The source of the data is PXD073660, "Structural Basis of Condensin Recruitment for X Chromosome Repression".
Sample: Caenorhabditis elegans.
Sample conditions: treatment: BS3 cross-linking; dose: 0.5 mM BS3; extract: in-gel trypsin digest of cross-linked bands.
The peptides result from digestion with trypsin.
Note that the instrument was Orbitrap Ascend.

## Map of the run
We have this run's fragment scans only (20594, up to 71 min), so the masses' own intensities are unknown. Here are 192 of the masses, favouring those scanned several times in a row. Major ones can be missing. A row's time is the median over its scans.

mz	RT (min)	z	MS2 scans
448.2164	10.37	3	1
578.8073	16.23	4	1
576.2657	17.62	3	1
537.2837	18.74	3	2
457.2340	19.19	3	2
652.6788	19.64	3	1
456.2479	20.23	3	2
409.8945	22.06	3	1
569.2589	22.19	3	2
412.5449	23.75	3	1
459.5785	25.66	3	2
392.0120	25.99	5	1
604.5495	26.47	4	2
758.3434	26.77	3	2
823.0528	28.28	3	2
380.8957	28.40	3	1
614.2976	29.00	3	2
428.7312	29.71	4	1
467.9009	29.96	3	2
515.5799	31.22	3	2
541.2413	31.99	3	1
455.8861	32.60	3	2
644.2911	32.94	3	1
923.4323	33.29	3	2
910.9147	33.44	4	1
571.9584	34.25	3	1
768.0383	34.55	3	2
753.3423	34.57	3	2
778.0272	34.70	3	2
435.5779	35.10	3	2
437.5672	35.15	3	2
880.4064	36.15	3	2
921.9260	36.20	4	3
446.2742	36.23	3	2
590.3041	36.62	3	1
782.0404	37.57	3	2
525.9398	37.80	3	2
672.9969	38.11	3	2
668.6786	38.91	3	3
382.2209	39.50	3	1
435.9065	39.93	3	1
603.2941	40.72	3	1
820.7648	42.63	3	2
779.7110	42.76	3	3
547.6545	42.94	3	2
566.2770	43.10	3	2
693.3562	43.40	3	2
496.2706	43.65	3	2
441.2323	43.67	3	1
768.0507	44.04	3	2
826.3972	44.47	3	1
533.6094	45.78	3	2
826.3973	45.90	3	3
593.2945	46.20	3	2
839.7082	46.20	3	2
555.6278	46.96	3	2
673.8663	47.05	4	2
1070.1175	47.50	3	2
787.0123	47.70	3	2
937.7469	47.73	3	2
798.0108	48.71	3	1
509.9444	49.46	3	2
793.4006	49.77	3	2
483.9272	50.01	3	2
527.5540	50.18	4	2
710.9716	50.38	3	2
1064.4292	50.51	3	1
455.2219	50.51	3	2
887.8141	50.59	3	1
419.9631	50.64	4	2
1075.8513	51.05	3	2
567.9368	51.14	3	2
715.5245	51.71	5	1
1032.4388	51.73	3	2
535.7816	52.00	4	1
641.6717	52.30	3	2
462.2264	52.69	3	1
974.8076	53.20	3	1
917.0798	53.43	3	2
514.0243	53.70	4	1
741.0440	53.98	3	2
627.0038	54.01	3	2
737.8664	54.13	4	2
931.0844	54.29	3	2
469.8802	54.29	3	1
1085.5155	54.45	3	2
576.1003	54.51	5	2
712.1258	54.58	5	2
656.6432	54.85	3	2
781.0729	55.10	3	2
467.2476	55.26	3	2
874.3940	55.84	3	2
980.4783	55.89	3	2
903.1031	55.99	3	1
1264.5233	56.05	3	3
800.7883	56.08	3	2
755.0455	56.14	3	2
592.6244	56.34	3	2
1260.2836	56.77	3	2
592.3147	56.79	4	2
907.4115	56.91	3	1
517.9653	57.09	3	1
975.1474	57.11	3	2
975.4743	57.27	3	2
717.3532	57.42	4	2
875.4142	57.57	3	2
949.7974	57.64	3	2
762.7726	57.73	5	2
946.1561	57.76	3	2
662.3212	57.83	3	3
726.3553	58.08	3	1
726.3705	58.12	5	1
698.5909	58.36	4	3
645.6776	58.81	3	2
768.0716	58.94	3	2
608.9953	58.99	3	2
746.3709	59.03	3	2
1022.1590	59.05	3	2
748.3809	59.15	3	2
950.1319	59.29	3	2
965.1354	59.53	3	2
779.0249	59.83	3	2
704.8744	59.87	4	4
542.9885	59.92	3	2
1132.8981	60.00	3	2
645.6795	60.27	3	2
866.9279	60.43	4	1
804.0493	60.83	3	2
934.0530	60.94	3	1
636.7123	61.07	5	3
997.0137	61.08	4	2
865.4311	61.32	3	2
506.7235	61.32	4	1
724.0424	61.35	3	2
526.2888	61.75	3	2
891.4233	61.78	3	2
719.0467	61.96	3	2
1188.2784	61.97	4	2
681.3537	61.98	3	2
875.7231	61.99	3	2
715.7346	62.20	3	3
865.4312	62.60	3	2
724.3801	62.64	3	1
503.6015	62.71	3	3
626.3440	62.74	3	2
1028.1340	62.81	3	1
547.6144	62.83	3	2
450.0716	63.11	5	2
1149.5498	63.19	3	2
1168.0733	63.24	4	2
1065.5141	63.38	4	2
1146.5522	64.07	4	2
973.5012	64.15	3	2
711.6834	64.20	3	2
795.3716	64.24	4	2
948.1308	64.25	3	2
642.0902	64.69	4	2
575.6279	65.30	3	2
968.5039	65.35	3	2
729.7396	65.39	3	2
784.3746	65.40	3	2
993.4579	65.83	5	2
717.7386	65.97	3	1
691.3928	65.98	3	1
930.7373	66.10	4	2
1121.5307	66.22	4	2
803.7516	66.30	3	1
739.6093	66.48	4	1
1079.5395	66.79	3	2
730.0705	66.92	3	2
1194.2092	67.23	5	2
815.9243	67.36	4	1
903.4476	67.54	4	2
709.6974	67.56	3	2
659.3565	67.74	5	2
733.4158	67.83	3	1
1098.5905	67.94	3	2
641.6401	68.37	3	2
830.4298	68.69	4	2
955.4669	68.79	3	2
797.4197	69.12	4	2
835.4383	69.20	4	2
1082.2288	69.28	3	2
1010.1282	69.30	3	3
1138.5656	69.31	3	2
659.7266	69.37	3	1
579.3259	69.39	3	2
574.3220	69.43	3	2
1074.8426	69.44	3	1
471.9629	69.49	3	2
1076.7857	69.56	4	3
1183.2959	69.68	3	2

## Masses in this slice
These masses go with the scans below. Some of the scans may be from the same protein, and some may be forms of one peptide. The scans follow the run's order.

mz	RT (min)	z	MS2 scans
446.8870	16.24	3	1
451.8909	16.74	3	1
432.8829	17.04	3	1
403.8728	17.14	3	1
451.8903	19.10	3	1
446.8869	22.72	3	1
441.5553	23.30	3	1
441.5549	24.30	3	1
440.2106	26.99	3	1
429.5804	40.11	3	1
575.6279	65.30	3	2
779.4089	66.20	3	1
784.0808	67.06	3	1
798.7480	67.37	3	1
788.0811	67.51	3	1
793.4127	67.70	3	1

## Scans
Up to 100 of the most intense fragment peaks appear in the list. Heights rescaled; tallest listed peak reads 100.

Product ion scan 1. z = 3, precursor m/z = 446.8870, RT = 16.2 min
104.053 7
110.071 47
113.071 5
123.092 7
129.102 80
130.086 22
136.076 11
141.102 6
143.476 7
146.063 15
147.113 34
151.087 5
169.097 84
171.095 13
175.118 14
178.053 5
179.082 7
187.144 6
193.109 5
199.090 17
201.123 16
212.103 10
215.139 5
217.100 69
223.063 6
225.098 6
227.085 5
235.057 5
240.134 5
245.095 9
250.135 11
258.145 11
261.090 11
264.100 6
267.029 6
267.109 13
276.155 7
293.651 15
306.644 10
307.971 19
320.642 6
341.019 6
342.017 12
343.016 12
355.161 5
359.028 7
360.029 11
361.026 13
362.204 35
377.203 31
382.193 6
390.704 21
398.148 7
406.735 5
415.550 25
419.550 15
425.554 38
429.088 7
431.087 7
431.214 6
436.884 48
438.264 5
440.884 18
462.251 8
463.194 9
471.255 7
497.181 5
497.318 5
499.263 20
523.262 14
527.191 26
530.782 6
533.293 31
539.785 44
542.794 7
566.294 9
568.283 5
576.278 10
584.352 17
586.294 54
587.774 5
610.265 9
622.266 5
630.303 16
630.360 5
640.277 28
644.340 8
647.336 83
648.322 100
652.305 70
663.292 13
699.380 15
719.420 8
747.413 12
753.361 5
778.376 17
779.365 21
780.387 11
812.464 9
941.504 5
Proposed peptide: [+26.0157]-SM[+15.9949]HELISHGGTK - 75%
Protein: Mitotic chromosome and X-chromosome-associated protein mix-1 (mix-1, Q09591), if the peptide is right
Peak labels: 147.113 [y1], 362.204 [y4], 499.263 [y5], 250.135 [y5^2], 586.294 [y6], 293.651 [y6^2], 699.380 [y7], 812.464 [y8], 406.735 [y8^2], 941.504 [y9], 471.255 [y9^2], 539.785 [y10^2], 261.090 [b2], 398.148 [b3], 527.191 [b4], 264.100 [b4^2], 640.277 [b5], 320.642 [b5^2], 753.361 [b6], 129.102 [y1-H2O], 130.086 [y1-NH3], 568.283 [y6-H2O], 462.251 [y9-H2O^2], 530.782 [y10-H2O^2], 463.194 [b4-CH4SO], 576.278 [b5-CH4SO], 622.266 [b5-H2O], 587.774 [b11-H2O^2], 425.554 [prec-CH4SO^3], 440.884 [prec-H2O^3], 104.053 [immonium M], 110.071 [immonium H]

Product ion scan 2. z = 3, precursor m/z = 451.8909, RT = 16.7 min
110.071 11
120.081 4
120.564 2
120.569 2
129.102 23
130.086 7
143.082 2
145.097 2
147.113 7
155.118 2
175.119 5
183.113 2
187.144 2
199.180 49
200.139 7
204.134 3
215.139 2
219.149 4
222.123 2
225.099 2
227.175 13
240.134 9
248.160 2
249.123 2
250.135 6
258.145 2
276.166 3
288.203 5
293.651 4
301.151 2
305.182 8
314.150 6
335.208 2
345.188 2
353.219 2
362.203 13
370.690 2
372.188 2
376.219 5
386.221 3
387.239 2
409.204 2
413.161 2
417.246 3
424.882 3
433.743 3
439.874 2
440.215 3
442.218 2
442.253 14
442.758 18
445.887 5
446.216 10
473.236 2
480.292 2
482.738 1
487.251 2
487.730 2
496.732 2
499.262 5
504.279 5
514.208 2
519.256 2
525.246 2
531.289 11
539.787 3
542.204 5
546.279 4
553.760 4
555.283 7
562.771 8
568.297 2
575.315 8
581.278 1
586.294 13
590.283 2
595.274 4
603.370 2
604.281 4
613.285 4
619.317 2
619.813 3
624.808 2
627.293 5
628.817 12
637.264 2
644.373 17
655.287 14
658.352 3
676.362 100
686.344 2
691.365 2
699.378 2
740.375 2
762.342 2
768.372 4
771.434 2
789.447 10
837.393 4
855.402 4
Proposed peptide: SMH[+57.0215]ELISHGGTK - 35% or [+57.0215]-SMHELISHGGTK - 35%
Protein: Mitotic chromosome and X-chromosome-associated protein mix-1 (mix-1, Q09591), if the peptide is right
Peak labels (best match): 147.113 [y1], 248.160 [y2], 305.182 [y3], 362.203 [y4], 499.262 [y5], 250.135 [y5^2], 586.294 [y6], 293.651 [y6^2], 699.378 [y7], 568.297 [y10^2], 413.161 [b3], 542.204 [b4], 655.287 [b5], 768.372 [b6], 855.402 [b7], 496.732 [b8^2], 525.246 [b9^2], 553.760 [b10^2], 604.281 [b11^2], 129.102 [y1-H2O], 130.086 [y1-NH3], 624.808 [y11-H2O^2], 837.393 [b7-H2O], 487.730 [b8-H2O^2], 595.274 [b11-H2O^2], 514.208 [a4], 627.293 [a5], 740.375 [a6], 445.887 [prec-H2O^3], 446.216 [prec-NH3^3], 110.071 [immonium H]

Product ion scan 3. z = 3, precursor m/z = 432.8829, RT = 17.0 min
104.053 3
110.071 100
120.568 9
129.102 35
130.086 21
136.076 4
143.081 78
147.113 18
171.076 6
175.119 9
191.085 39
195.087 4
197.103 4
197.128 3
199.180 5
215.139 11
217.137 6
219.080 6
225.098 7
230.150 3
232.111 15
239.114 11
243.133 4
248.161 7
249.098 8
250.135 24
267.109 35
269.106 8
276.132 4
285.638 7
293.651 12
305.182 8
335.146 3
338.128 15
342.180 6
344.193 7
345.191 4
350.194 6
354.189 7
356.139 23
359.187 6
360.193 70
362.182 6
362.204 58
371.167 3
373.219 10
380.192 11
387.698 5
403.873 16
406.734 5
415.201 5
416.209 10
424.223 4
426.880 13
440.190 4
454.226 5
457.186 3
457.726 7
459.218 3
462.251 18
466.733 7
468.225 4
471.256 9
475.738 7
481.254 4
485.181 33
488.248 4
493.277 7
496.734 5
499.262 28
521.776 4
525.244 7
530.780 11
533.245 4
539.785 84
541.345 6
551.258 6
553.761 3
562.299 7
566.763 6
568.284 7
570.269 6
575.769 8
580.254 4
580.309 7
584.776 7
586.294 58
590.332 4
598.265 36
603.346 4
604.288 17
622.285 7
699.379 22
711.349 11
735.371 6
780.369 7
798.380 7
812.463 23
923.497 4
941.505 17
Proposed peptide: SMHELISHGGTK - 99%
Protein: Mitotic chromosome and X-chromosome-associated protein mix-1 (mix-1, Q09591)
Peak labels: 147.113 [y1], 248.161 [y2], 305.182 [y3], 362.204 [y4], 499.262 [y5], 250.135 [y5^2], 586.294 [y6], 293.651 [y6^2], 699.379 [y7], 350.194 [y7^2], 812.463 [y8], 406.734 [y8^2], 941.505 [y9], 471.256 [y9^2], 539.785 [y10^2], 360.193 [y10^3], 403.873 [y11^3], 219.080 [b2], 356.139 [b3], 485.181 [b4], 598.265 [b5], 711.349 [b6], 798.380 [b7], 468.225 [b8^2], 496.734 [b9^2], 525.244 [b10^2], 575.769 [b11^2], 129.102 [y1-H2O], 130.086 [y1-NH3], 230.150 [y2-H2O], 344.193 [y4-H2O], 481.254 [y5-H2O], 568.284 [y6-H2O], 923.497 [y9-H2O], 462.251 [y9-H2O^2], 530.780 [y10-H2O^2], 338.128 [b3-H2O], 580.254 [b5-H2O], 780.369 [b7-H2O], 459.218 [b8-H2O^2], 566.763 [b11-H2O^2], 191.085 [a2], 457.186 [a4], 570.269 [a5], 426.880 [prec-H2O^3], 195.087 [internal HG], 197.103 [internal SH-CO], 215.139 [internal EL-CO], 225.098 [internal SH], 239.114 [internal HE-CO], 243.133 [internal EL], 249.098 [internal HE-H2O], 267.109 [internal HE], 269.106 [internal MH], 362.182 [internal HEL-H2O], 380.192 [internal HEL], 493.277 [internal HELI], 104.053 [immonium M], 110.071 [immonium H]

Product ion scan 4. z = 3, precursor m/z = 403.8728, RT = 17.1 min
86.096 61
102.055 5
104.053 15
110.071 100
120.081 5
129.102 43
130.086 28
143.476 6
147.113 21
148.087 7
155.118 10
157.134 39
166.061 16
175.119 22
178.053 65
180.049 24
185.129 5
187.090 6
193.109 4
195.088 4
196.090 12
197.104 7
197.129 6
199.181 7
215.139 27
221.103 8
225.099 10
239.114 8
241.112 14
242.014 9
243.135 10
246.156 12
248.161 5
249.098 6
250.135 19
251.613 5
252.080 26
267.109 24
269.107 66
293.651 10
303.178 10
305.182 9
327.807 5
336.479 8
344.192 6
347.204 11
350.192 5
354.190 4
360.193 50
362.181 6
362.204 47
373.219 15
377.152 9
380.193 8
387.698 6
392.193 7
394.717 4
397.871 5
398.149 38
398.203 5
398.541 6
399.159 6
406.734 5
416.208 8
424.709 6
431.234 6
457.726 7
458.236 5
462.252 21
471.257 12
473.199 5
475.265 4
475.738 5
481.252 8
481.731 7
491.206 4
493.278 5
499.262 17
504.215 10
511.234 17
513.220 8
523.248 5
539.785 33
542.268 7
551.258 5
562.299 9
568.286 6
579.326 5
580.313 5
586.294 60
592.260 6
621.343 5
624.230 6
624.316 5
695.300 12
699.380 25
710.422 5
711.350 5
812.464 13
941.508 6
Relative to scan 3, this peptide measures about 87.03 Da lighter. Shared peaks include scan 3's y7, y7^2, y8, y8^2, y9, y9^2, y10^2 and y10^3. Moved by the same mass: that scan's b3 to 269.107 (b2 here), b4 to 398.149 (b3 here), b5 to 511.234 (b4 here), b6 to 624.316 (b5 here), b7 to 711.350 (b6 here).
Proposed peptide: MHELISHGGTK - 99%
Protein: Mitotic chromosome and X-chromosome-associated protein mix-1 (mix-1, Q09591)
Peak labels: 147.113 [y1], 248.161 [y2], 305.182 [y3], 362.204 [y4], 499.262 [y5], 250.135 [y5^2], 586.294 [y6], 293.651 [y6^2], 699.380 [y7], 350.192 [y7^2], 812.464 [y8], 406.734 [y8^2], 941.508 [y9], 471.257 [y9^2], 539.785 [y10^2], 360.193 [y10^3], 269.107 [b2], 398.149 [b3], 511.234 [b4], 624.316 [b5], 711.350 [b6], 424.709 [b7^2], 481.731 [b9^2], 129.102 [y1-H2O], 130.086 [y1-NH3], 344.192 [y4-H2O], 481.252 [y5-H2O], 568.286 [y6-H2O], 462.252 [y9-H2O^2], 523.248 [b10-H2O^2], 241.112 [a2], 397.871 [prec-H2O^3], 195.088 [internal HG], 197.104 [internal SH-CO], 215.139 [internal EL-CO], 225.099 [internal SH], 239.114 [internal HE-CO], 243.135 [internal EL], 249.098 [internal HE-H2O], 267.109 [internal HE], 362.181 [internal HEL-H2O], 380.193 [internal HEL], 493.278 [internal HELI], 86.096 [immonium L/I], 102.055 [immonium E], 104.053 [immonium M], 110.071 [immonium H], 398.203 [prec-H2O^3 isotope]

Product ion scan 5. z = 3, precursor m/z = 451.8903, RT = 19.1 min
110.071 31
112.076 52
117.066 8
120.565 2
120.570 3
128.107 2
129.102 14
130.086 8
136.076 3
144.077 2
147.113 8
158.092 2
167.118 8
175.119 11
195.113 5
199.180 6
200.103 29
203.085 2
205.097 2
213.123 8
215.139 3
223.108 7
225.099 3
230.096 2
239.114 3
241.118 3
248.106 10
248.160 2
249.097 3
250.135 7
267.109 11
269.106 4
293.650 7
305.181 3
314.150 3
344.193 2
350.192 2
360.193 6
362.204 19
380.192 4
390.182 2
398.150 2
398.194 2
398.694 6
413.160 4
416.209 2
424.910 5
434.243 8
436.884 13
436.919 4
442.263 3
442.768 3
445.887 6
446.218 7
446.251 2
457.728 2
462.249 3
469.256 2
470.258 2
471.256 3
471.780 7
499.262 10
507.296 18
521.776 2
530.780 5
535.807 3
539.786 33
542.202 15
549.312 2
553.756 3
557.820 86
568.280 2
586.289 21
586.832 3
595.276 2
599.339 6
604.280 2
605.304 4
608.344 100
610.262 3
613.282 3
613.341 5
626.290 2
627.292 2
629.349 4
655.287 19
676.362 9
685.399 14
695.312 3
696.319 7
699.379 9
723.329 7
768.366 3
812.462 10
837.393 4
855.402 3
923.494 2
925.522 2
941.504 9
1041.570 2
Against scan 3, the neutral mass is about 57.02 Da heavier. Recurring here: that scan's y6^2, y7, y7^2, y8, y9, y9^2, y10^2 and y10^3. Shifted by that mass: that scan's b3 to 413.160, b4 to 542.202, b5 to 655.287, b6 to 768.366, b7 to 855.402.
Proposed peptide: [+57.0215]-SMHELISHGGTK - 85%
Protein: Mitotic chromosome and X-chromosome-associated protein mix-1 (mix-1, Q09591)
Peak labels: 147.113 [y1], 248.160 [y2], 305.181 [y3], 362.204 [y4], 499.262 [y5], 250.135 [y5^2], 586.289 [y6], 293.650 [y6^2], 699.379 [y7], 350.192 [y7^2], 812.462 [y8], 941.504 [y9], 471.256 [y9^2], 539.786 [y10^2], 360.193 [y10^3], 605.304 [y11^2], 413.160 [b3], 542.202 [b4], 655.287 [b5], 768.366 [b6], 855.402 [b7], 553.756 [b10^2], 604.280 [b11^2], 129.102 [y1-H2O], 130.086 [y1-NH3], 344.193 [y4-H2O], 568.280 [y6-H2O], 923.494 [y9-H2O], 462.249 [y9-H2O^2], 530.780 [y10-H2O^2], 837.393 [b7-H2O], 595.276 [b11-H2O^2], 117.066 [a1], 248.106 [a2], 627.292 [a5], 445.887 [prec-H2O^3], 446.218 [prec-NH3^3], 380.192 [internal HEL], 398.150 [internal MHE], 110.071 [immonium H]

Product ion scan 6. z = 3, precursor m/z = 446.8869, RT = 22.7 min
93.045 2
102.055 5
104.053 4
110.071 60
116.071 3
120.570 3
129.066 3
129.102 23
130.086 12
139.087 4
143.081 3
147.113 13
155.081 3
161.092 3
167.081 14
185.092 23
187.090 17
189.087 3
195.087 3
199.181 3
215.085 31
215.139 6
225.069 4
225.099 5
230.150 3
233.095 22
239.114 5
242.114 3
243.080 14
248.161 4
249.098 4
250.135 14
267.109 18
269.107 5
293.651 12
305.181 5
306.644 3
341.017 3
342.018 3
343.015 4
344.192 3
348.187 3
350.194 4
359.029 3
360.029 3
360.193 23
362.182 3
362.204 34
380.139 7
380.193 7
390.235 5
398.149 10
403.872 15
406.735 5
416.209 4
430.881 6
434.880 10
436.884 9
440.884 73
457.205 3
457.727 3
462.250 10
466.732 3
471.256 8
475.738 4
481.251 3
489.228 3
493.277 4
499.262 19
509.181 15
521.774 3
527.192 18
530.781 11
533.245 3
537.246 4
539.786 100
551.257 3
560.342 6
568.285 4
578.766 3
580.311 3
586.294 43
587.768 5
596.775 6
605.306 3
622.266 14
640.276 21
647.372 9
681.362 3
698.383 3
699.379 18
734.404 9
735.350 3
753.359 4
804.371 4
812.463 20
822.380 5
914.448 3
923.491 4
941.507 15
Compared with scan 5, this peptide measures about 15.01 Da lighter. Shared peaks include that scan's y7, y7^2, y8, y9, y9^2, y10^2, y10^3 and y11^2. Moved by the same mass, divided by the ion's charge: scan 5's b3 to 398.149, b4 to 527.192, b5 to 640.276, b6 to 753.359, b11^2 to 596.775.
Proposed peptide: [+42.0106]-SMHELISHGGTK - 90%
Protein: Mitotic chromosome and X-chromosome-associated protein mix-1 (mix-1, Q09591)
Peak labels: 147.113 [y1], 248.161 [y2], 305.181 [y3], 362.204 [y4], 499.262 [y5], 250.135 [y5^2], 586.294 [y6], 293.651 [y6^2], 699.379 [y7], 350.194 [y7^2], 812.463 [y8], 406.735 [y8^2], 941.507 [y9], 471.256 [y9^2], 539.786 [y10^2], 360.193 [y10^3], 605.306 [y11^2], 403.872 [y11^3], 398.149 [b3], 527.192 [b4], 640.276 [b5], 753.359 [b6], 489.228 [b8^2], 596.775 [b11^2], 129.102 [y1-H2O], 130.086 [y1-NH3], 230.150 [y2-H2O], 116.071 [y2-NH3^2], 344.192 [y4-H2O], 481.251 [y5-H2O], 568.285 [y6-H2O], 681.362 [y7-H2O], 923.491 [y9-H2O], 462.250 [y9-H2O^2], 530.781 [y10-H2O^2], 243.080 [b2-H2O], 380.139 [b3-H2O], 509.181 [b4-H2O], 622.266 [b5-H2O], 735.350 [b6-H2O], 822.380 [b7-H2O], 537.246 [b10-H2O^2], 587.768 [b11-H2O^2], 102.055 [a1], 233.095 [a2], 440.884 [prec-H2O^3], 195.087 [internal HG], 225.099 [internal SH], 239.114 [internal HE-CO], 249.098 [internal HE-H2O], 267.109 [internal HE], 269.107 [internal MH], 362.182 [internal HEL-H2O], 380.193 [internal HEL], 493.277 [internal HELI], 104.053 [immonium M], 110.071 [immonium H]

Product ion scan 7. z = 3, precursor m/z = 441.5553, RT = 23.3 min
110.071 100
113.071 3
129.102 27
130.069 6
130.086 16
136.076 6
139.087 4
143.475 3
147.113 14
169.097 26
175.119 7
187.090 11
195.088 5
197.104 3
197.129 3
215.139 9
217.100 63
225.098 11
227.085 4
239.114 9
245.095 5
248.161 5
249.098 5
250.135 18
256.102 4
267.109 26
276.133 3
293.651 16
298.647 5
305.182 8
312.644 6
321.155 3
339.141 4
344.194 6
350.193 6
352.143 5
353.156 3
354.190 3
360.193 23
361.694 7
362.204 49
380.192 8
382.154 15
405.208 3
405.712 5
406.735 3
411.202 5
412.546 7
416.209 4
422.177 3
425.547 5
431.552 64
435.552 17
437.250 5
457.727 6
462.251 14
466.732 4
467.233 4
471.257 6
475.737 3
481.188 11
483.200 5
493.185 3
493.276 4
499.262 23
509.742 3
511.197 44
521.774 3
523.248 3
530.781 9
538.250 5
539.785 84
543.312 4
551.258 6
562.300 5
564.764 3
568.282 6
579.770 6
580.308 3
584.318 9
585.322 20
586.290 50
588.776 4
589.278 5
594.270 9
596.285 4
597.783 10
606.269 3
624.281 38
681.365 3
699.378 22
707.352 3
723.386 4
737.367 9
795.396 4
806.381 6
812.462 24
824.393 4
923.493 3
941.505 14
Compared with scan 3, this peptide measures about 26.02 Da heavier. Shared peaks include that scan's y7, y7^2, y8, y8^2, y9, y9^2, y10^2 and y10^3. Moved by the same mass: scan 3's b2 to 245.095, b3 to 382.154, b4 to 511.197, b5 to 624.281, b6 to 737.367.
Proposed peptide: [+26.0157]-SMHELISHGGTK - 85%
Protein: Mitotic chromosome and X-chromosome-associated protein mix-1 (mix-1, Q09591)
Peak labels: 147.113 [y1], 248.161 [y2], 305.182 [y3], 362.204 [y4], 499.262 [y5], 250.135 [y5^2], 586.290 [y6], 293.651 [y6^2], 699.378 [y7], 350.193 [y7^2], 812.462 [y8], 406.735 [y8^2], 941.505 [y9], 471.257 [y9^2], 539.785 [y10^2], 360.193 [y10^3], 245.095 [b2], 382.154 [b3], 511.197 [b4], 256.102 [b4^2], 624.281 [b5], 312.644 [b5^2], 737.367 [b6], 824.393 [b7], 509.742 [b9^2], 538.250 [b10^2], 588.776 [b11^2], 129.102 [y1-H2O], 130.086 [y1-NH3], 344.194 [y4-H2O], 568.282 [y6-H2O], 681.365 [y7-H2O], 923.493 [y9-H2O], 462.251 [y9-H2O^2], 530.781 [y10-H2O^2], 227.085 [b2-H2O], 493.185 [b4-H2O], 606.269 [b5-H2O], 806.381 [b7-H2O], 579.770 [b11-H2O^2], 217.100 [a2], 483.200 [a4], 596.285 [a5], 435.552 [prec-H2O^3], 195.088 [internal HG], 197.104 [internal SH-CO], 225.098 [internal SH], 239.114 [internal HE-CO], 249.098 [internal HE-H2O], 267.109 [internal HE], 339.141 [internal SHGG], 353.156 [internal HGGT], 380.192 [internal HEL], 493.276 [internal HELI], 110.071 [immonium H], 589.278 [b11^2 isotope]

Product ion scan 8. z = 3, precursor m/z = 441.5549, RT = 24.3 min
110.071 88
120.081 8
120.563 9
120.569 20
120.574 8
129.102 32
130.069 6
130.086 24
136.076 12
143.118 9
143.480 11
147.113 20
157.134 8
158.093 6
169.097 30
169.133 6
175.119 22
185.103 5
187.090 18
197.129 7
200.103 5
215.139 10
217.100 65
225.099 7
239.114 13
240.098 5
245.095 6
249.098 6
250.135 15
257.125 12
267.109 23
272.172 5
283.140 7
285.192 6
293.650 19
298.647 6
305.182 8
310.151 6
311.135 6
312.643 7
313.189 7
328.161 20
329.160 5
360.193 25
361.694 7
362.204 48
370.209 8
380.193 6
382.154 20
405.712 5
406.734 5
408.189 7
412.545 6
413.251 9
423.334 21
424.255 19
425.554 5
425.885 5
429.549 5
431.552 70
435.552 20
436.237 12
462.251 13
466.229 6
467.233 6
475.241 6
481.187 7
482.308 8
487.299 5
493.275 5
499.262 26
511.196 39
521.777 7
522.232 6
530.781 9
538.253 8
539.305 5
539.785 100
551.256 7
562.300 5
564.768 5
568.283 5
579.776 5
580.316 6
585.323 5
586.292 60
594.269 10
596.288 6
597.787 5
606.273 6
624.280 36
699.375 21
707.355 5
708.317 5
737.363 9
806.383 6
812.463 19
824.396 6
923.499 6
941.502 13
The same precursor as scan 7. The peaks in common include scan 7's y6, y6^2, y7, y8, y8^2, y9, y10^2 and y10^3.
Proposed peptide: [+26.0157]-SMHELISHGGTK - 85%
Protein: Mitotic chromosome and X-chromosome-associated protein mix-1 (mix-1, Q09591)
Peak labels: 147.113 [y1], 305.182 [y3], 362.204 [y4], 499.262 [y5], 250.135 [y5^2], 586.292 [y6], 293.650 [y6^2], 699.375 [y7], 812.463 [y8], 406.734 [y8^2], 941.502 [y9], 539.785 [y10^2], 360.193 [y10^3], 245.095 [b2], 382.154 [b3], 511.196 [b4], 624.280 [b5], 312.643 [b5^2], 737.363 [b6], 824.396 [b7], 538.253 [b10^2], 129.102 [y1-H2O], 130.086 [y1-NH3], 568.283 [y6-H2O], 923.499 [y9-H2O], 462.251 [y9-H2O^2], 530.781 [y10-H2O^2], 606.273 [b5-H2O], 806.383 [b7-H2O], 579.776 [b11-H2O^2], 217.100 [a2], 596.288 [a5], 435.552 [prec-H2O^3], 225.099 [internal SH], 239.114 [internal HE-CO], 249.098 [internal HE-H2O], 267.109 [internal HE], 380.193 [internal HEL], 493.275 [internal HELI], 110.071 [immonium H]

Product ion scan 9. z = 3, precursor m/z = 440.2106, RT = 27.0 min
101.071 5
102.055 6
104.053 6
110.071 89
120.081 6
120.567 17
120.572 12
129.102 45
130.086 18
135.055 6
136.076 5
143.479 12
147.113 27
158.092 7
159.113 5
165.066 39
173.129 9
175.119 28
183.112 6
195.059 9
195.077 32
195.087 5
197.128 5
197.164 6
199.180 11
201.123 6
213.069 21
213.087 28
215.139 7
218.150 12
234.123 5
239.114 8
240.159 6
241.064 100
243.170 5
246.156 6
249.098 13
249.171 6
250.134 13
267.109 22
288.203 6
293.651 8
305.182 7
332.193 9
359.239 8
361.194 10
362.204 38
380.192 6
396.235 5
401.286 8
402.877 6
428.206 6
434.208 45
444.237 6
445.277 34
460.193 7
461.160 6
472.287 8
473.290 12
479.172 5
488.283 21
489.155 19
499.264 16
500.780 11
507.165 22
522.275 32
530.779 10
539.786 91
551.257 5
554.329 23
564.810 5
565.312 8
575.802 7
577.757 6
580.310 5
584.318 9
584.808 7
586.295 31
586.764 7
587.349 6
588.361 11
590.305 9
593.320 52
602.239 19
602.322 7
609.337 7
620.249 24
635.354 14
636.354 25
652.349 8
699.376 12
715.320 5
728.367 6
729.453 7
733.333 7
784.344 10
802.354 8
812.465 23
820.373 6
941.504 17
Proposed peptide: not identified

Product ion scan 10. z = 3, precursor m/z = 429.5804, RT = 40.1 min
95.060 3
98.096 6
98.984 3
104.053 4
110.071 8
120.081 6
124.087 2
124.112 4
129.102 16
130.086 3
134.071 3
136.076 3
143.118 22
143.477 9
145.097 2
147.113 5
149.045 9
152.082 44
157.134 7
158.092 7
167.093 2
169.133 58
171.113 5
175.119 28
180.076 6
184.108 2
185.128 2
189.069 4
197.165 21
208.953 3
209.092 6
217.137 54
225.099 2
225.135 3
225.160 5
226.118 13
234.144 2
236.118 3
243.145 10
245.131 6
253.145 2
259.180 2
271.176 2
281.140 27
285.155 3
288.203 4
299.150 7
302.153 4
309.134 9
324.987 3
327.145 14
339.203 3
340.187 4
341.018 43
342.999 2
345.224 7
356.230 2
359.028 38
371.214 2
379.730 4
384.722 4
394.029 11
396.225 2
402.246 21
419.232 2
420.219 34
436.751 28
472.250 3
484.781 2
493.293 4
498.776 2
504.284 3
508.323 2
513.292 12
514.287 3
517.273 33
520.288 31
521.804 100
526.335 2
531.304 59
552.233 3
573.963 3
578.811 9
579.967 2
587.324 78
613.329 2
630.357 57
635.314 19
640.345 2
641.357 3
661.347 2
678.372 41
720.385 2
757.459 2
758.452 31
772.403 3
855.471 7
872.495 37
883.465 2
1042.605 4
Proposed peptide: IMGINKLDNIR - 99%
Protein: Mitotic chromosome and X-chromosome-associated protein mix-1 (mix-1, Q09591)
Peak labels: 175.119 [y1], 288.203 [y2], 402.246 [y3], 517.273 [y4], 630.357 [y5], 758.452 [y6], 379.730 [y6^2], 872.495 [y7], 436.751 [y7^2], 493.293 [y8^2], 1042.605 [y9], 521.804 [y9^2], 587.324 [y10^2], 245.131 [b2], 302.153 [b3], 158.092 [y1-NH3], 271.176 [y2-NH3], 613.329 [y5-NH3], 371.214 [y6-NH3^2], 855.471 [y7-NH3], 484.781 [y8-NH3^2], 513.292 [y9-NH3^2], 578.811 [y10-NH3^2], 640.345 [b6-NH3], 217.137 [a2], 143.118 [internal GI-CO], 171.113 [internal GI], 189.069 [internal MG], 243.145 [internal NK], 285.155 [internal GIN], 356.230 [internal INK], 104.053 [immonium M]

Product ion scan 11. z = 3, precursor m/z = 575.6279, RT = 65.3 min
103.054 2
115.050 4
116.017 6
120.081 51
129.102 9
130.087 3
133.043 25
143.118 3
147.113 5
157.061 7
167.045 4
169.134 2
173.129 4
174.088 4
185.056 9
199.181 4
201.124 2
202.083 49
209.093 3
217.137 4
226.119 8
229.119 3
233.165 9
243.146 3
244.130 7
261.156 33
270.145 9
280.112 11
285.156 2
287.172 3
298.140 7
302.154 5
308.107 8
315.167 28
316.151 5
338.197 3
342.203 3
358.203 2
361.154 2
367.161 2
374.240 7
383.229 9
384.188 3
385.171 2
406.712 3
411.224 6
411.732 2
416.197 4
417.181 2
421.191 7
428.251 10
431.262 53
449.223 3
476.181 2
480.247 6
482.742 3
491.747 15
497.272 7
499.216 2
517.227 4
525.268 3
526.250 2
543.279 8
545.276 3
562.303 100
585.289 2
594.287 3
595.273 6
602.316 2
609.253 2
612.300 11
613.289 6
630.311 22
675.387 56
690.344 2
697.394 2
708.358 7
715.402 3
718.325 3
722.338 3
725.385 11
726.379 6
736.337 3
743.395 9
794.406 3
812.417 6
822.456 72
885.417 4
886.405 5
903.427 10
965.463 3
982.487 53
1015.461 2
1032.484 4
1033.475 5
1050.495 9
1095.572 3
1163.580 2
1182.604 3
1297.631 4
Proposed peptide: SNILDSIC[+57.0215]FIMGINK - 99%
Protein: Mitotic chromosome and X-chromosome-associated protein mix-1 (mix-1, Q09591)
Peak labels: 147.113 [y1], 261.156 [y2], 374.240 [y3], 431.262 [y4], 562.303 [y5], 675.387 [y6], 338.197 [y6^2], 822.456 [y7], 411.732 [y7^2], 982.487 [y8], 491.747 [y8^2], 1095.572 [y9], 1182.604 [y10], 1297.631 [y11], 202.083 [b2], 315.167 [b3], 428.251 [b4], 543.279 [b5], 630.311 [b6], 743.395 [b7], 903.427 [b8], 1050.495 [b9], 1163.580 [b10], 129.102 [y1-H2O], 130.087 [y1-NH3], 243.146 [y2-H2O], 244.130 [y2-NH3], 545.276 [y5-NH3], 965.463 [y8-NH3], 185.056 [b2-NH3], 298.140 [b3-NH3], 411.224 [b4-NH3], 525.268 [b5-H2O], 526.250 [b5-NH3], 612.300 [b6-H2O], 613.289 [b6-NH3], 725.385 [b7-H2O], 885.417 [b8-H2O], 886.405 [b8-NH3], 1032.484 [b9-H2O], 1033.475 [b9-NH3], 174.088 [a2], 287.172 [a3], 602.316 [a6], 715.402 [a7], 173.129 [internal SI-CO], 201.124 [internal SI], 229.119 [internal LD], 280.112 [internal C[+57.0215]F-CO], 285.156 [internal GIN], 302.154 [internal IMG], 308.107 [internal C[+57.0215]F], 316.151 [internal LDS], 342.203 [internal ILD], 361.154 [internal SIC[+57.0215]], 416.197 [internal MGIN], 421.191 [internal IC[+57.0215]F], 449.223 [internal FIMG], 476.181 [internal DSIC[+57.0215]], 120.081 [immonium F], 133.043 [immonium C(cam)]

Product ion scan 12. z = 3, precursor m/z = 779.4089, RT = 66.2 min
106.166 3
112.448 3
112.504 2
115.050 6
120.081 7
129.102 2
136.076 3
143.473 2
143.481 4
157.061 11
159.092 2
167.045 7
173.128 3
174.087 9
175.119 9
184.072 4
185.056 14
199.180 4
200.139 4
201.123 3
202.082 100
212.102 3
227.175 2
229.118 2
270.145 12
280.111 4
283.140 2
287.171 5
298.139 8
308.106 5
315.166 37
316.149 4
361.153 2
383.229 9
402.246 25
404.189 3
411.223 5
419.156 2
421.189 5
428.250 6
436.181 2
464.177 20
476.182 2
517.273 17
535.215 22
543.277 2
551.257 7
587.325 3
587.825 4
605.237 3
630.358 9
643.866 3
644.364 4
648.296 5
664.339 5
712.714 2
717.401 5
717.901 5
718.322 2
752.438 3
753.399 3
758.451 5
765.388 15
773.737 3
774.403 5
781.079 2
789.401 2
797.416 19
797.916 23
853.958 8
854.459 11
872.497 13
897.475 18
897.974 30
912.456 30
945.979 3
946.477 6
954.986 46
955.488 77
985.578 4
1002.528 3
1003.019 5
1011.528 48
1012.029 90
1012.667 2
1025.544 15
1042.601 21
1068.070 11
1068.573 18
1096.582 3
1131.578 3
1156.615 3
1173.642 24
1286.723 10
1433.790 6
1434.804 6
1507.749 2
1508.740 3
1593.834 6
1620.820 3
Relative to scan 11, this peptide measures about 611.34 Da heavier. Shared peaks include that scan's b2, b3, b4 and b5. Shifted by that mass: that scan's y1 to 758.451 (y6 here), y2 to 872.497 (y7 here), y3 to 985.578 (y8 here), y4 to 1042.601 (y9 here), y5 to 1173.642 (y10 here).
Proposed peptide: SNILDSIC[+57.0215]FIMGINKLDNIR - 99%
Protein: Mitotic chromosome and X-chromosome-associated protein mix-1 (mix-1, Q09591)
Peak labels: 175.119 [y1], 402.246 [y3], 517.273 [y4], 630.358 [y5], 758.451 [y6], 872.497 [y7], 985.578 [y8], 1042.601 [y9], 1173.642 [y10], 587.325 [y10^2], 1286.723 [y11], 643.866 [y11^2], 1433.790 [y12], 717.401 [y12^2], 1593.834 [y13], 797.416 [y13^2], 853.958 [y14^2], 897.475 [y15^2], 954.986 [y16^2], 1011.528 [y17^2], 1068.070 [y18^2], 202.082 [b2], 315.166 [b3], 428.250 [b4], 543.277 [b5], 1156.615 [y10-NH3], 945.979 [y16-H2O^2], 946.477 [y16-NH3^2], 1002.528 [y17-H2O^2], 1003.019 [y17-NH3^2], 184.072 [b2-H2O], 185.056 [b2-NH3], 298.139 [b3-NH3], 411.223 [b4-NH3], 174.087 [a2], 287.171 [a3], 773.737 [prec-NH3^3], 173.128 [internal SI-CO], 199.180 [internal IL-CO], 201.123 [internal SI], 227.175 [internal IL], 229.118 [internal LD], 280.111 [internal C[+57.0215]F-CO], 308.106 [internal C[+57.0215]F], 316.149 [internal LDS], 361.153 [internal SIC[+57.0215]], 421.189 [internal IC[+57.0215]F], 476.182 [internal DSIC[+57.0215]], 120.081 [immonium F], 587.825 [y10^2 isotope], 644.364 [y11^2 isotope], 717.901 [y12^2 isotope], 797.916 [y13^2 isotope], 854.459 [y14^2 isotope], 897.974 [y15^2 isotope], 955.488 [y16^2 isotope], 1012.029 [y17^2 isotope], 1068.573 [y18^2 isotope], 1434.804 [y12 isotope]

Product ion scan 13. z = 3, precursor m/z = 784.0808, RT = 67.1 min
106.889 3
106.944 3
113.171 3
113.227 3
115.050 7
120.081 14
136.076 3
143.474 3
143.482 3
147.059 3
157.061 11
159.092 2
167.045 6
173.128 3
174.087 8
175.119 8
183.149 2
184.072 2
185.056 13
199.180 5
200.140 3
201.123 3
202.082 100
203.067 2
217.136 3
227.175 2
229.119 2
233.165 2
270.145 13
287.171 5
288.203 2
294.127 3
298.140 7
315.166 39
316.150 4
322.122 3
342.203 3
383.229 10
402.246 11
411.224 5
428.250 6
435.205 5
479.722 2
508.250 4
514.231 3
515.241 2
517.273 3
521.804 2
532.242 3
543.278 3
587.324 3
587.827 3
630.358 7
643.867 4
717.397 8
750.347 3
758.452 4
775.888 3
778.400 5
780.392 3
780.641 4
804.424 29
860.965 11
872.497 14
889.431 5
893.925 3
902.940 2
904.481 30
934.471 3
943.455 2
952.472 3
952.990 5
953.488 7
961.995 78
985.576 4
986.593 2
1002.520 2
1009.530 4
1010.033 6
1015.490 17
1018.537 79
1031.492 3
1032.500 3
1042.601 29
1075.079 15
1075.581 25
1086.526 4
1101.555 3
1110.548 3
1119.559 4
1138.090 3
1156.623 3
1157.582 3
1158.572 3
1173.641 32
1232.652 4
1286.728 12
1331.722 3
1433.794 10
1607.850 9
Relative to scan 12, the neutral mass is about 14.02 Da heavier. Shared peaks include scan 12's y8, y9, y10, y10^2, y11, y11^2, y12 and y12^2. Shifted by that mass, divided by the ion's charge: that scan's y13 to 1607.850, y13^2 to 804.424, y14^2 to 860.965, y15^2 to 904.481, y16^2 to 961.995.
Proposed peptide: SNILDSIC[+71.0371]FIMGINKLDNIR - 90%
Protein: Mitotic chromosome and X-chromosome-associated protein mix-1 (mix-1, Q09591)
Peak labels: 175.119 [y1], 288.203 [y2], 402.246 [y3], 517.273 [y4], 630.358 [y5], 758.452 [y6], 872.497 [y7], 985.576 [y8], 1042.601 [y9], 521.804 [y9^2], 1173.641 [y10], 587.324 [y10^2], 1286.728 [y11], 643.867 [y11^2], 1433.794 [y12], 717.397 [y12^2], 1607.850 [y13], 804.424 [y13^2], 860.965 [y14^2], 904.481 [y15^2], 961.995 [y16^2], 1018.537 [y17^2], 1075.079 [y18^2], 202.082 [b2], 315.166 [b3], 428.250 [b4], 543.278 [b5], 1156.623 [y10-NH3], 952.990 [y16-H2O^2], 953.488 [y16-NH3^2], 1009.530 [y17-H2O^2], 1010.033 [y17-NH3^2], 184.072 [b2-H2O], 185.056 [b2-NH3], 298.140 [b3-NH3], 411.224 [b4-NH3], 174.087 [a2], 287.171 [a3], 778.400 [prec-NH3^3], 173.128 [internal SI-CO], 199.180 [internal IL-CO], 201.123 [internal SI], 203.067 [internal DS], 227.175 [internal IL], 229.119 [internal LD], 294.127 [internal C[+71.0371]F-CO], 316.150 [internal LDS], 322.122 [internal C[+71.0371]F], 342.203 [internal ILD], 435.205 [internal IC[+71.0371]F], 120.081 [immonium F], 587.827 [y10^2 isotope], 1075.581 [y18^2 isotope]

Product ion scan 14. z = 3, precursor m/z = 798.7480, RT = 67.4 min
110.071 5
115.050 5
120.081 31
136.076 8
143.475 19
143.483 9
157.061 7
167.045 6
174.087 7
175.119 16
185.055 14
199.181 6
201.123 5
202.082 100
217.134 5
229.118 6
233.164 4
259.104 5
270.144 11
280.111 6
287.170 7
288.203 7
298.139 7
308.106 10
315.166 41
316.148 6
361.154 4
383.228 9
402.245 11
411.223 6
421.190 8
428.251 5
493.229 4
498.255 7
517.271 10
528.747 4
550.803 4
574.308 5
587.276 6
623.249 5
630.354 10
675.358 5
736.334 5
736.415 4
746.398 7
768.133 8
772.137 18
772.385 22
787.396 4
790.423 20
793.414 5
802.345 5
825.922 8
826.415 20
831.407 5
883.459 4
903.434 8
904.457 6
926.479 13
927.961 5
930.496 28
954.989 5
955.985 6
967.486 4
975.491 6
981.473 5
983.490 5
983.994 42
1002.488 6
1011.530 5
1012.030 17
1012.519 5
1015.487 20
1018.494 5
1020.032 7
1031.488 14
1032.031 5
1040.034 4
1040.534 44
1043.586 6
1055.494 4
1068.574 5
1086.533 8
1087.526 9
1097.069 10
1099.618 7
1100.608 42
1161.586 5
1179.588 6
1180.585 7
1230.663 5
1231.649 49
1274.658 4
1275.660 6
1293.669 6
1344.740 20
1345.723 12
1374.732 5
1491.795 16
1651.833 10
Proposed peptide: SNILDSIC[+57.0215]FIMGINK[+58.0055]LDNIR - 40%
Protein: Mitotic chromosome and X-chromosome-associated protein mix-1 (mix-1, Q09591), if the peptide is right
Peak labels: 175.119 [y1], 288.203 [y2], 402.245 [y3], 517.271 [y4], 630.354 [y5], 930.496 [y7], 1043.586 [y8], 1100.608 [y9], 550.803 [y9^2], 1231.649 [y10], 1344.740 [y11], 1491.795 [y12], 746.398 [y12^2], 1651.833 [y13], 826.415 [y13^2], 926.479 [y15^2], 983.994 [y16^2], 1040.534 [y17^2], 1097.069 [y18^2], 202.082 [b2], 315.166 [b3], 428.251 [b4], 903.434 [b8], 975.491 [y16-NH3^2], 1032.031 [y17-NH3^2], 185.055 [b2-NH3], 298.139 [b3-NH3], 411.223 [b4-NH3], 174.087 [a2], 287.170 [a3], 201.123 [internal SI], 229.118 [internal LD], 280.111 [internal C[+57.0215]F-CO], 308.106 [internal C[+57.0215]F], 316.148 [internal LDS], 361.154 [internal SIC[+57.0215]], 421.190 [internal IC[+57.0215]F], 120.081 [immonium F]

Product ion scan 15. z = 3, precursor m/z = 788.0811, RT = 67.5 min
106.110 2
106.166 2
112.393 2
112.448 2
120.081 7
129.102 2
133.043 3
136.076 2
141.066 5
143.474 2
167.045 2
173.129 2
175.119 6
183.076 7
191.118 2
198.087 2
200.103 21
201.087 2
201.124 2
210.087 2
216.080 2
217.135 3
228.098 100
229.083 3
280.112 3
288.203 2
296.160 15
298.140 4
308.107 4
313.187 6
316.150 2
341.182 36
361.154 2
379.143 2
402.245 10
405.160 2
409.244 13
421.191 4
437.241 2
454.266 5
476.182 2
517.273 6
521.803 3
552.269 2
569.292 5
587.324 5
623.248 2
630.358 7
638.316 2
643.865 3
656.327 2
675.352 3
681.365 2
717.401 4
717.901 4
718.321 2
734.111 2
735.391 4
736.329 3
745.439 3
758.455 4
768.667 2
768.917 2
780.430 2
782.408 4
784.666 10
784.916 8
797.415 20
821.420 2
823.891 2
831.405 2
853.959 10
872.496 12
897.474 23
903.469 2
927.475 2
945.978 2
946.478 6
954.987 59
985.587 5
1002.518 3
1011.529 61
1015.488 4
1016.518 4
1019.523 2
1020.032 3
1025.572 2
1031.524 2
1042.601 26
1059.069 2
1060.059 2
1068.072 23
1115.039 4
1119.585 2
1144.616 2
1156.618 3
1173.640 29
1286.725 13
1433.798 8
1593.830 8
Compared with scan 12, the neutral mass is about 26.02 Da heavier. Shared peaks include scan 12's y12^2, y13, y13^2, y14^2, y15^2, y16^2, y17^2 and y18^2. Moved by the same mass: that scan's b2 to 228.098, b3 to 341.182, b4 to 454.266, b5 to 569.292.
Proposed peptide: [+26.0157]-SNILDSIC[+57.0215]FIMGINKLDNIR - 85%
Protein: Mitotic chromosome and X-chromosome-associated protein mix-1 (mix-1, Q09591)
Peak labels: 175.119 [y1], 288.203 [y2], 402.245 [y3], 517.273 [y4], 630.358 [y5], 758.455 [y6], 872.496 [y7], 985.587 [y8], 1042.601 [y9], 521.803 [y9^2], 1173.640 [y10], 587.324 [y10^2], 1286.725 [y11], 643.865 [y11^2], 1433.798 [y12], 717.401 [y12^2], 1593.830 [y13], 797.415 [y13^2], 853.959 [y14^2], 897.474 [y15^2], 954.987 [y16^2], 1011.529 [y17^2], 1068.072 [y18^2], 228.098 [b2], 341.182 [b3], 454.266 [b4], 569.292 [b5], 656.327 [b6], 1025.572 [y9-NH3], 1156.618 [y10-NH3], 945.978 [y16-H2O^2], 946.478 [y16-NH3^2], 1002.518 [y17-H2O^2], 1059.069 [y18-H2O^2], 210.087 [b2-H2O], 437.241 [b4-NH3], 552.269 [b5-NH3], 638.316 [b6-H2O], 200.103 [a2], 313.187 [a3], 782.408 [prec-NH3^3], 173.129 [internal SI-CO], 201.124 [internal SI], 280.112 [internal C[+57.0215]F-CO], 298.140 [internal LDS-H2O], 308.107 [internal C[+57.0215]F], 316.150 [internal LDS], 361.154 [internal SIC[+57.0215]], 421.191 [internal IC[+57.0215]F], 476.182 [internal DSIC[+57.0215]], 120.081 [immonium F], 133.043 [immonium C(cam)], 717.901 [y12^2 isotope]

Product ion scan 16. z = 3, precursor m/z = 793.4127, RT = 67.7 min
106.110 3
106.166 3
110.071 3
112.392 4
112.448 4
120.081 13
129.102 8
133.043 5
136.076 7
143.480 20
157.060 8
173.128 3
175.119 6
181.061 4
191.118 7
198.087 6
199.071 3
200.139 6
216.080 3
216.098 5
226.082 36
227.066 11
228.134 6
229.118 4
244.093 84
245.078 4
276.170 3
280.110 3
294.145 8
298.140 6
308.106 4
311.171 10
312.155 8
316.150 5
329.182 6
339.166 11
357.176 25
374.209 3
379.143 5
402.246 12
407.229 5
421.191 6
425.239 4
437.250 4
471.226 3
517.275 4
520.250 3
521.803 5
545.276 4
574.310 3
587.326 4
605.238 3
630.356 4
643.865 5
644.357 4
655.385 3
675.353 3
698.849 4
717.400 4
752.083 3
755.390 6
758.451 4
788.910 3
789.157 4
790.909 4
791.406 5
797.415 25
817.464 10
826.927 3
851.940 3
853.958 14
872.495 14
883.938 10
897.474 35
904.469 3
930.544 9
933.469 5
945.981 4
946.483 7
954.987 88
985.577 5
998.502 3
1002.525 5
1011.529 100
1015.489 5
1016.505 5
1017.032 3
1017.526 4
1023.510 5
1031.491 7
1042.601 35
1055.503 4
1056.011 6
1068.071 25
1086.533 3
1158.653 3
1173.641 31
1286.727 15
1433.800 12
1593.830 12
Compared with scan 12, the neutral mass is about 42.01 Da heavier. Recurring here: that scan's y12^2, y13, y13^2, y14^2, y15^2, y16^2, y17^2 and y18^2. Moved by the same mass: that scan's b2 to 244.093, b3 to 357.176.
Proposed peptide: [+42.0106]-SNILDSIC[+57.0215]FIMGINKLDNIR - 85%
Protein: Mitotic chromosome and X-chromosome-associated protein mix-1 (mix-1, Q09591)
Peak labels: 175.119 [y1], 402.246 [y3], 517.275 [y4], 630.356 [y5], 758.451 [y6], 872.495 [y7], 985.577 [y8], 1042.601 [y9], 521.803 [y9^2], 1173.641 [y10], 587.326 [y10^2], 1286.727 [y11], 643.865 [y11^2], 1433.800 [y12], 717.400 [y12^2], 1593.830 [y13], 797.415 [y13^2], 853.958 [y14^2], 897.474 [y15^2], 954.987 [y16^2], 1011.529 [y17^2], 1068.071 [y18^2], 244.093 [b2], 357.176 [b3], 788.910 [y13-NH3^2], 945.981 [y16-H2O^2], 1002.525 [y17-H2O^2], 226.082 [b2-H2O], 227.066 [b2-NH3], 339.166 [b3-H2O], 216.098 [a2], 329.182 [a3], 200.139 [internal NI-CO], 228.134 [internal NI], 229.118 [internal LD], 280.110 [internal C[+57.0215]F-CO], 298.140 [internal LDS-H2O], 308.106 [internal C[+57.0215]F], 316.150 [internal LDS], 421.191 [internal IC[+57.0215]F], 120.081 [immonium F], 133.043 [immonium C(cam)], 946.483 [y16-H2O^2 isotope]

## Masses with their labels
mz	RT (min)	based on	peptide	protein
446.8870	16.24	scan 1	[+26.0157]-SM[+15.9949]HELISHGGTK (uncertain)	mix-1, if the peptide is right
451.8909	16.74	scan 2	SMH[+57.0215]ELISHGGTK (only a guess)	mix-1, if the peptide is right
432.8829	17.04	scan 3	SMHELISHGGTK	mix-1
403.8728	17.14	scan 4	MHELISHGGTK	mix-1
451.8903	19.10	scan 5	[+57.0215]-SMHELISHGGTK	mix-1
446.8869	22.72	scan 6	[+42.0106]-SMHELISHGGTK	mix-1
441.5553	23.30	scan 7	[+26.0157]-SMHELISHGGTK	mix-1
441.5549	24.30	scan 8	[+26.0157]-SMHELISHGGTK	mix-1
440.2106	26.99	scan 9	no label	-
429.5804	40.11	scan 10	IMGINKLDNIR	mix-1
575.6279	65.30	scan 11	SNILDSIC[+57.0215]FIMGINK	mix-1
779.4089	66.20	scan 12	SNILDSIC[+57.0215]FIMGINKLDNIR	mix-1
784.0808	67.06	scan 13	SNILDSIC[+71.0371]FIMGINKLDNIR	mix-1
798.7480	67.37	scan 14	SNILDSIC[+57.0215]FIMGINK[+58.0055]LDNIR (only a guess)	mix-1, if the peptide is right
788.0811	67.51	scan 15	[+26.0157]-SNILDSIC[+57.0215]FIMGINKLDNIR	mix-1
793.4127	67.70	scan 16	[+42.0106]-SNILDSIC[+57.0215]FIMGINKLDNIR	mix-1

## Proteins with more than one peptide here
- Scans 3, 4, 5, 6, 7, 8, 10, 11, 12, 13, 15 and 16: 5 peptides of Mitotic chromosome and X-chromosome-associated protein mix-1 (mix-1, Q09591). These scans cover residues 39-58 and 61-72 of its 1244 residues. Scans 1, 2 and 14 may belong here too.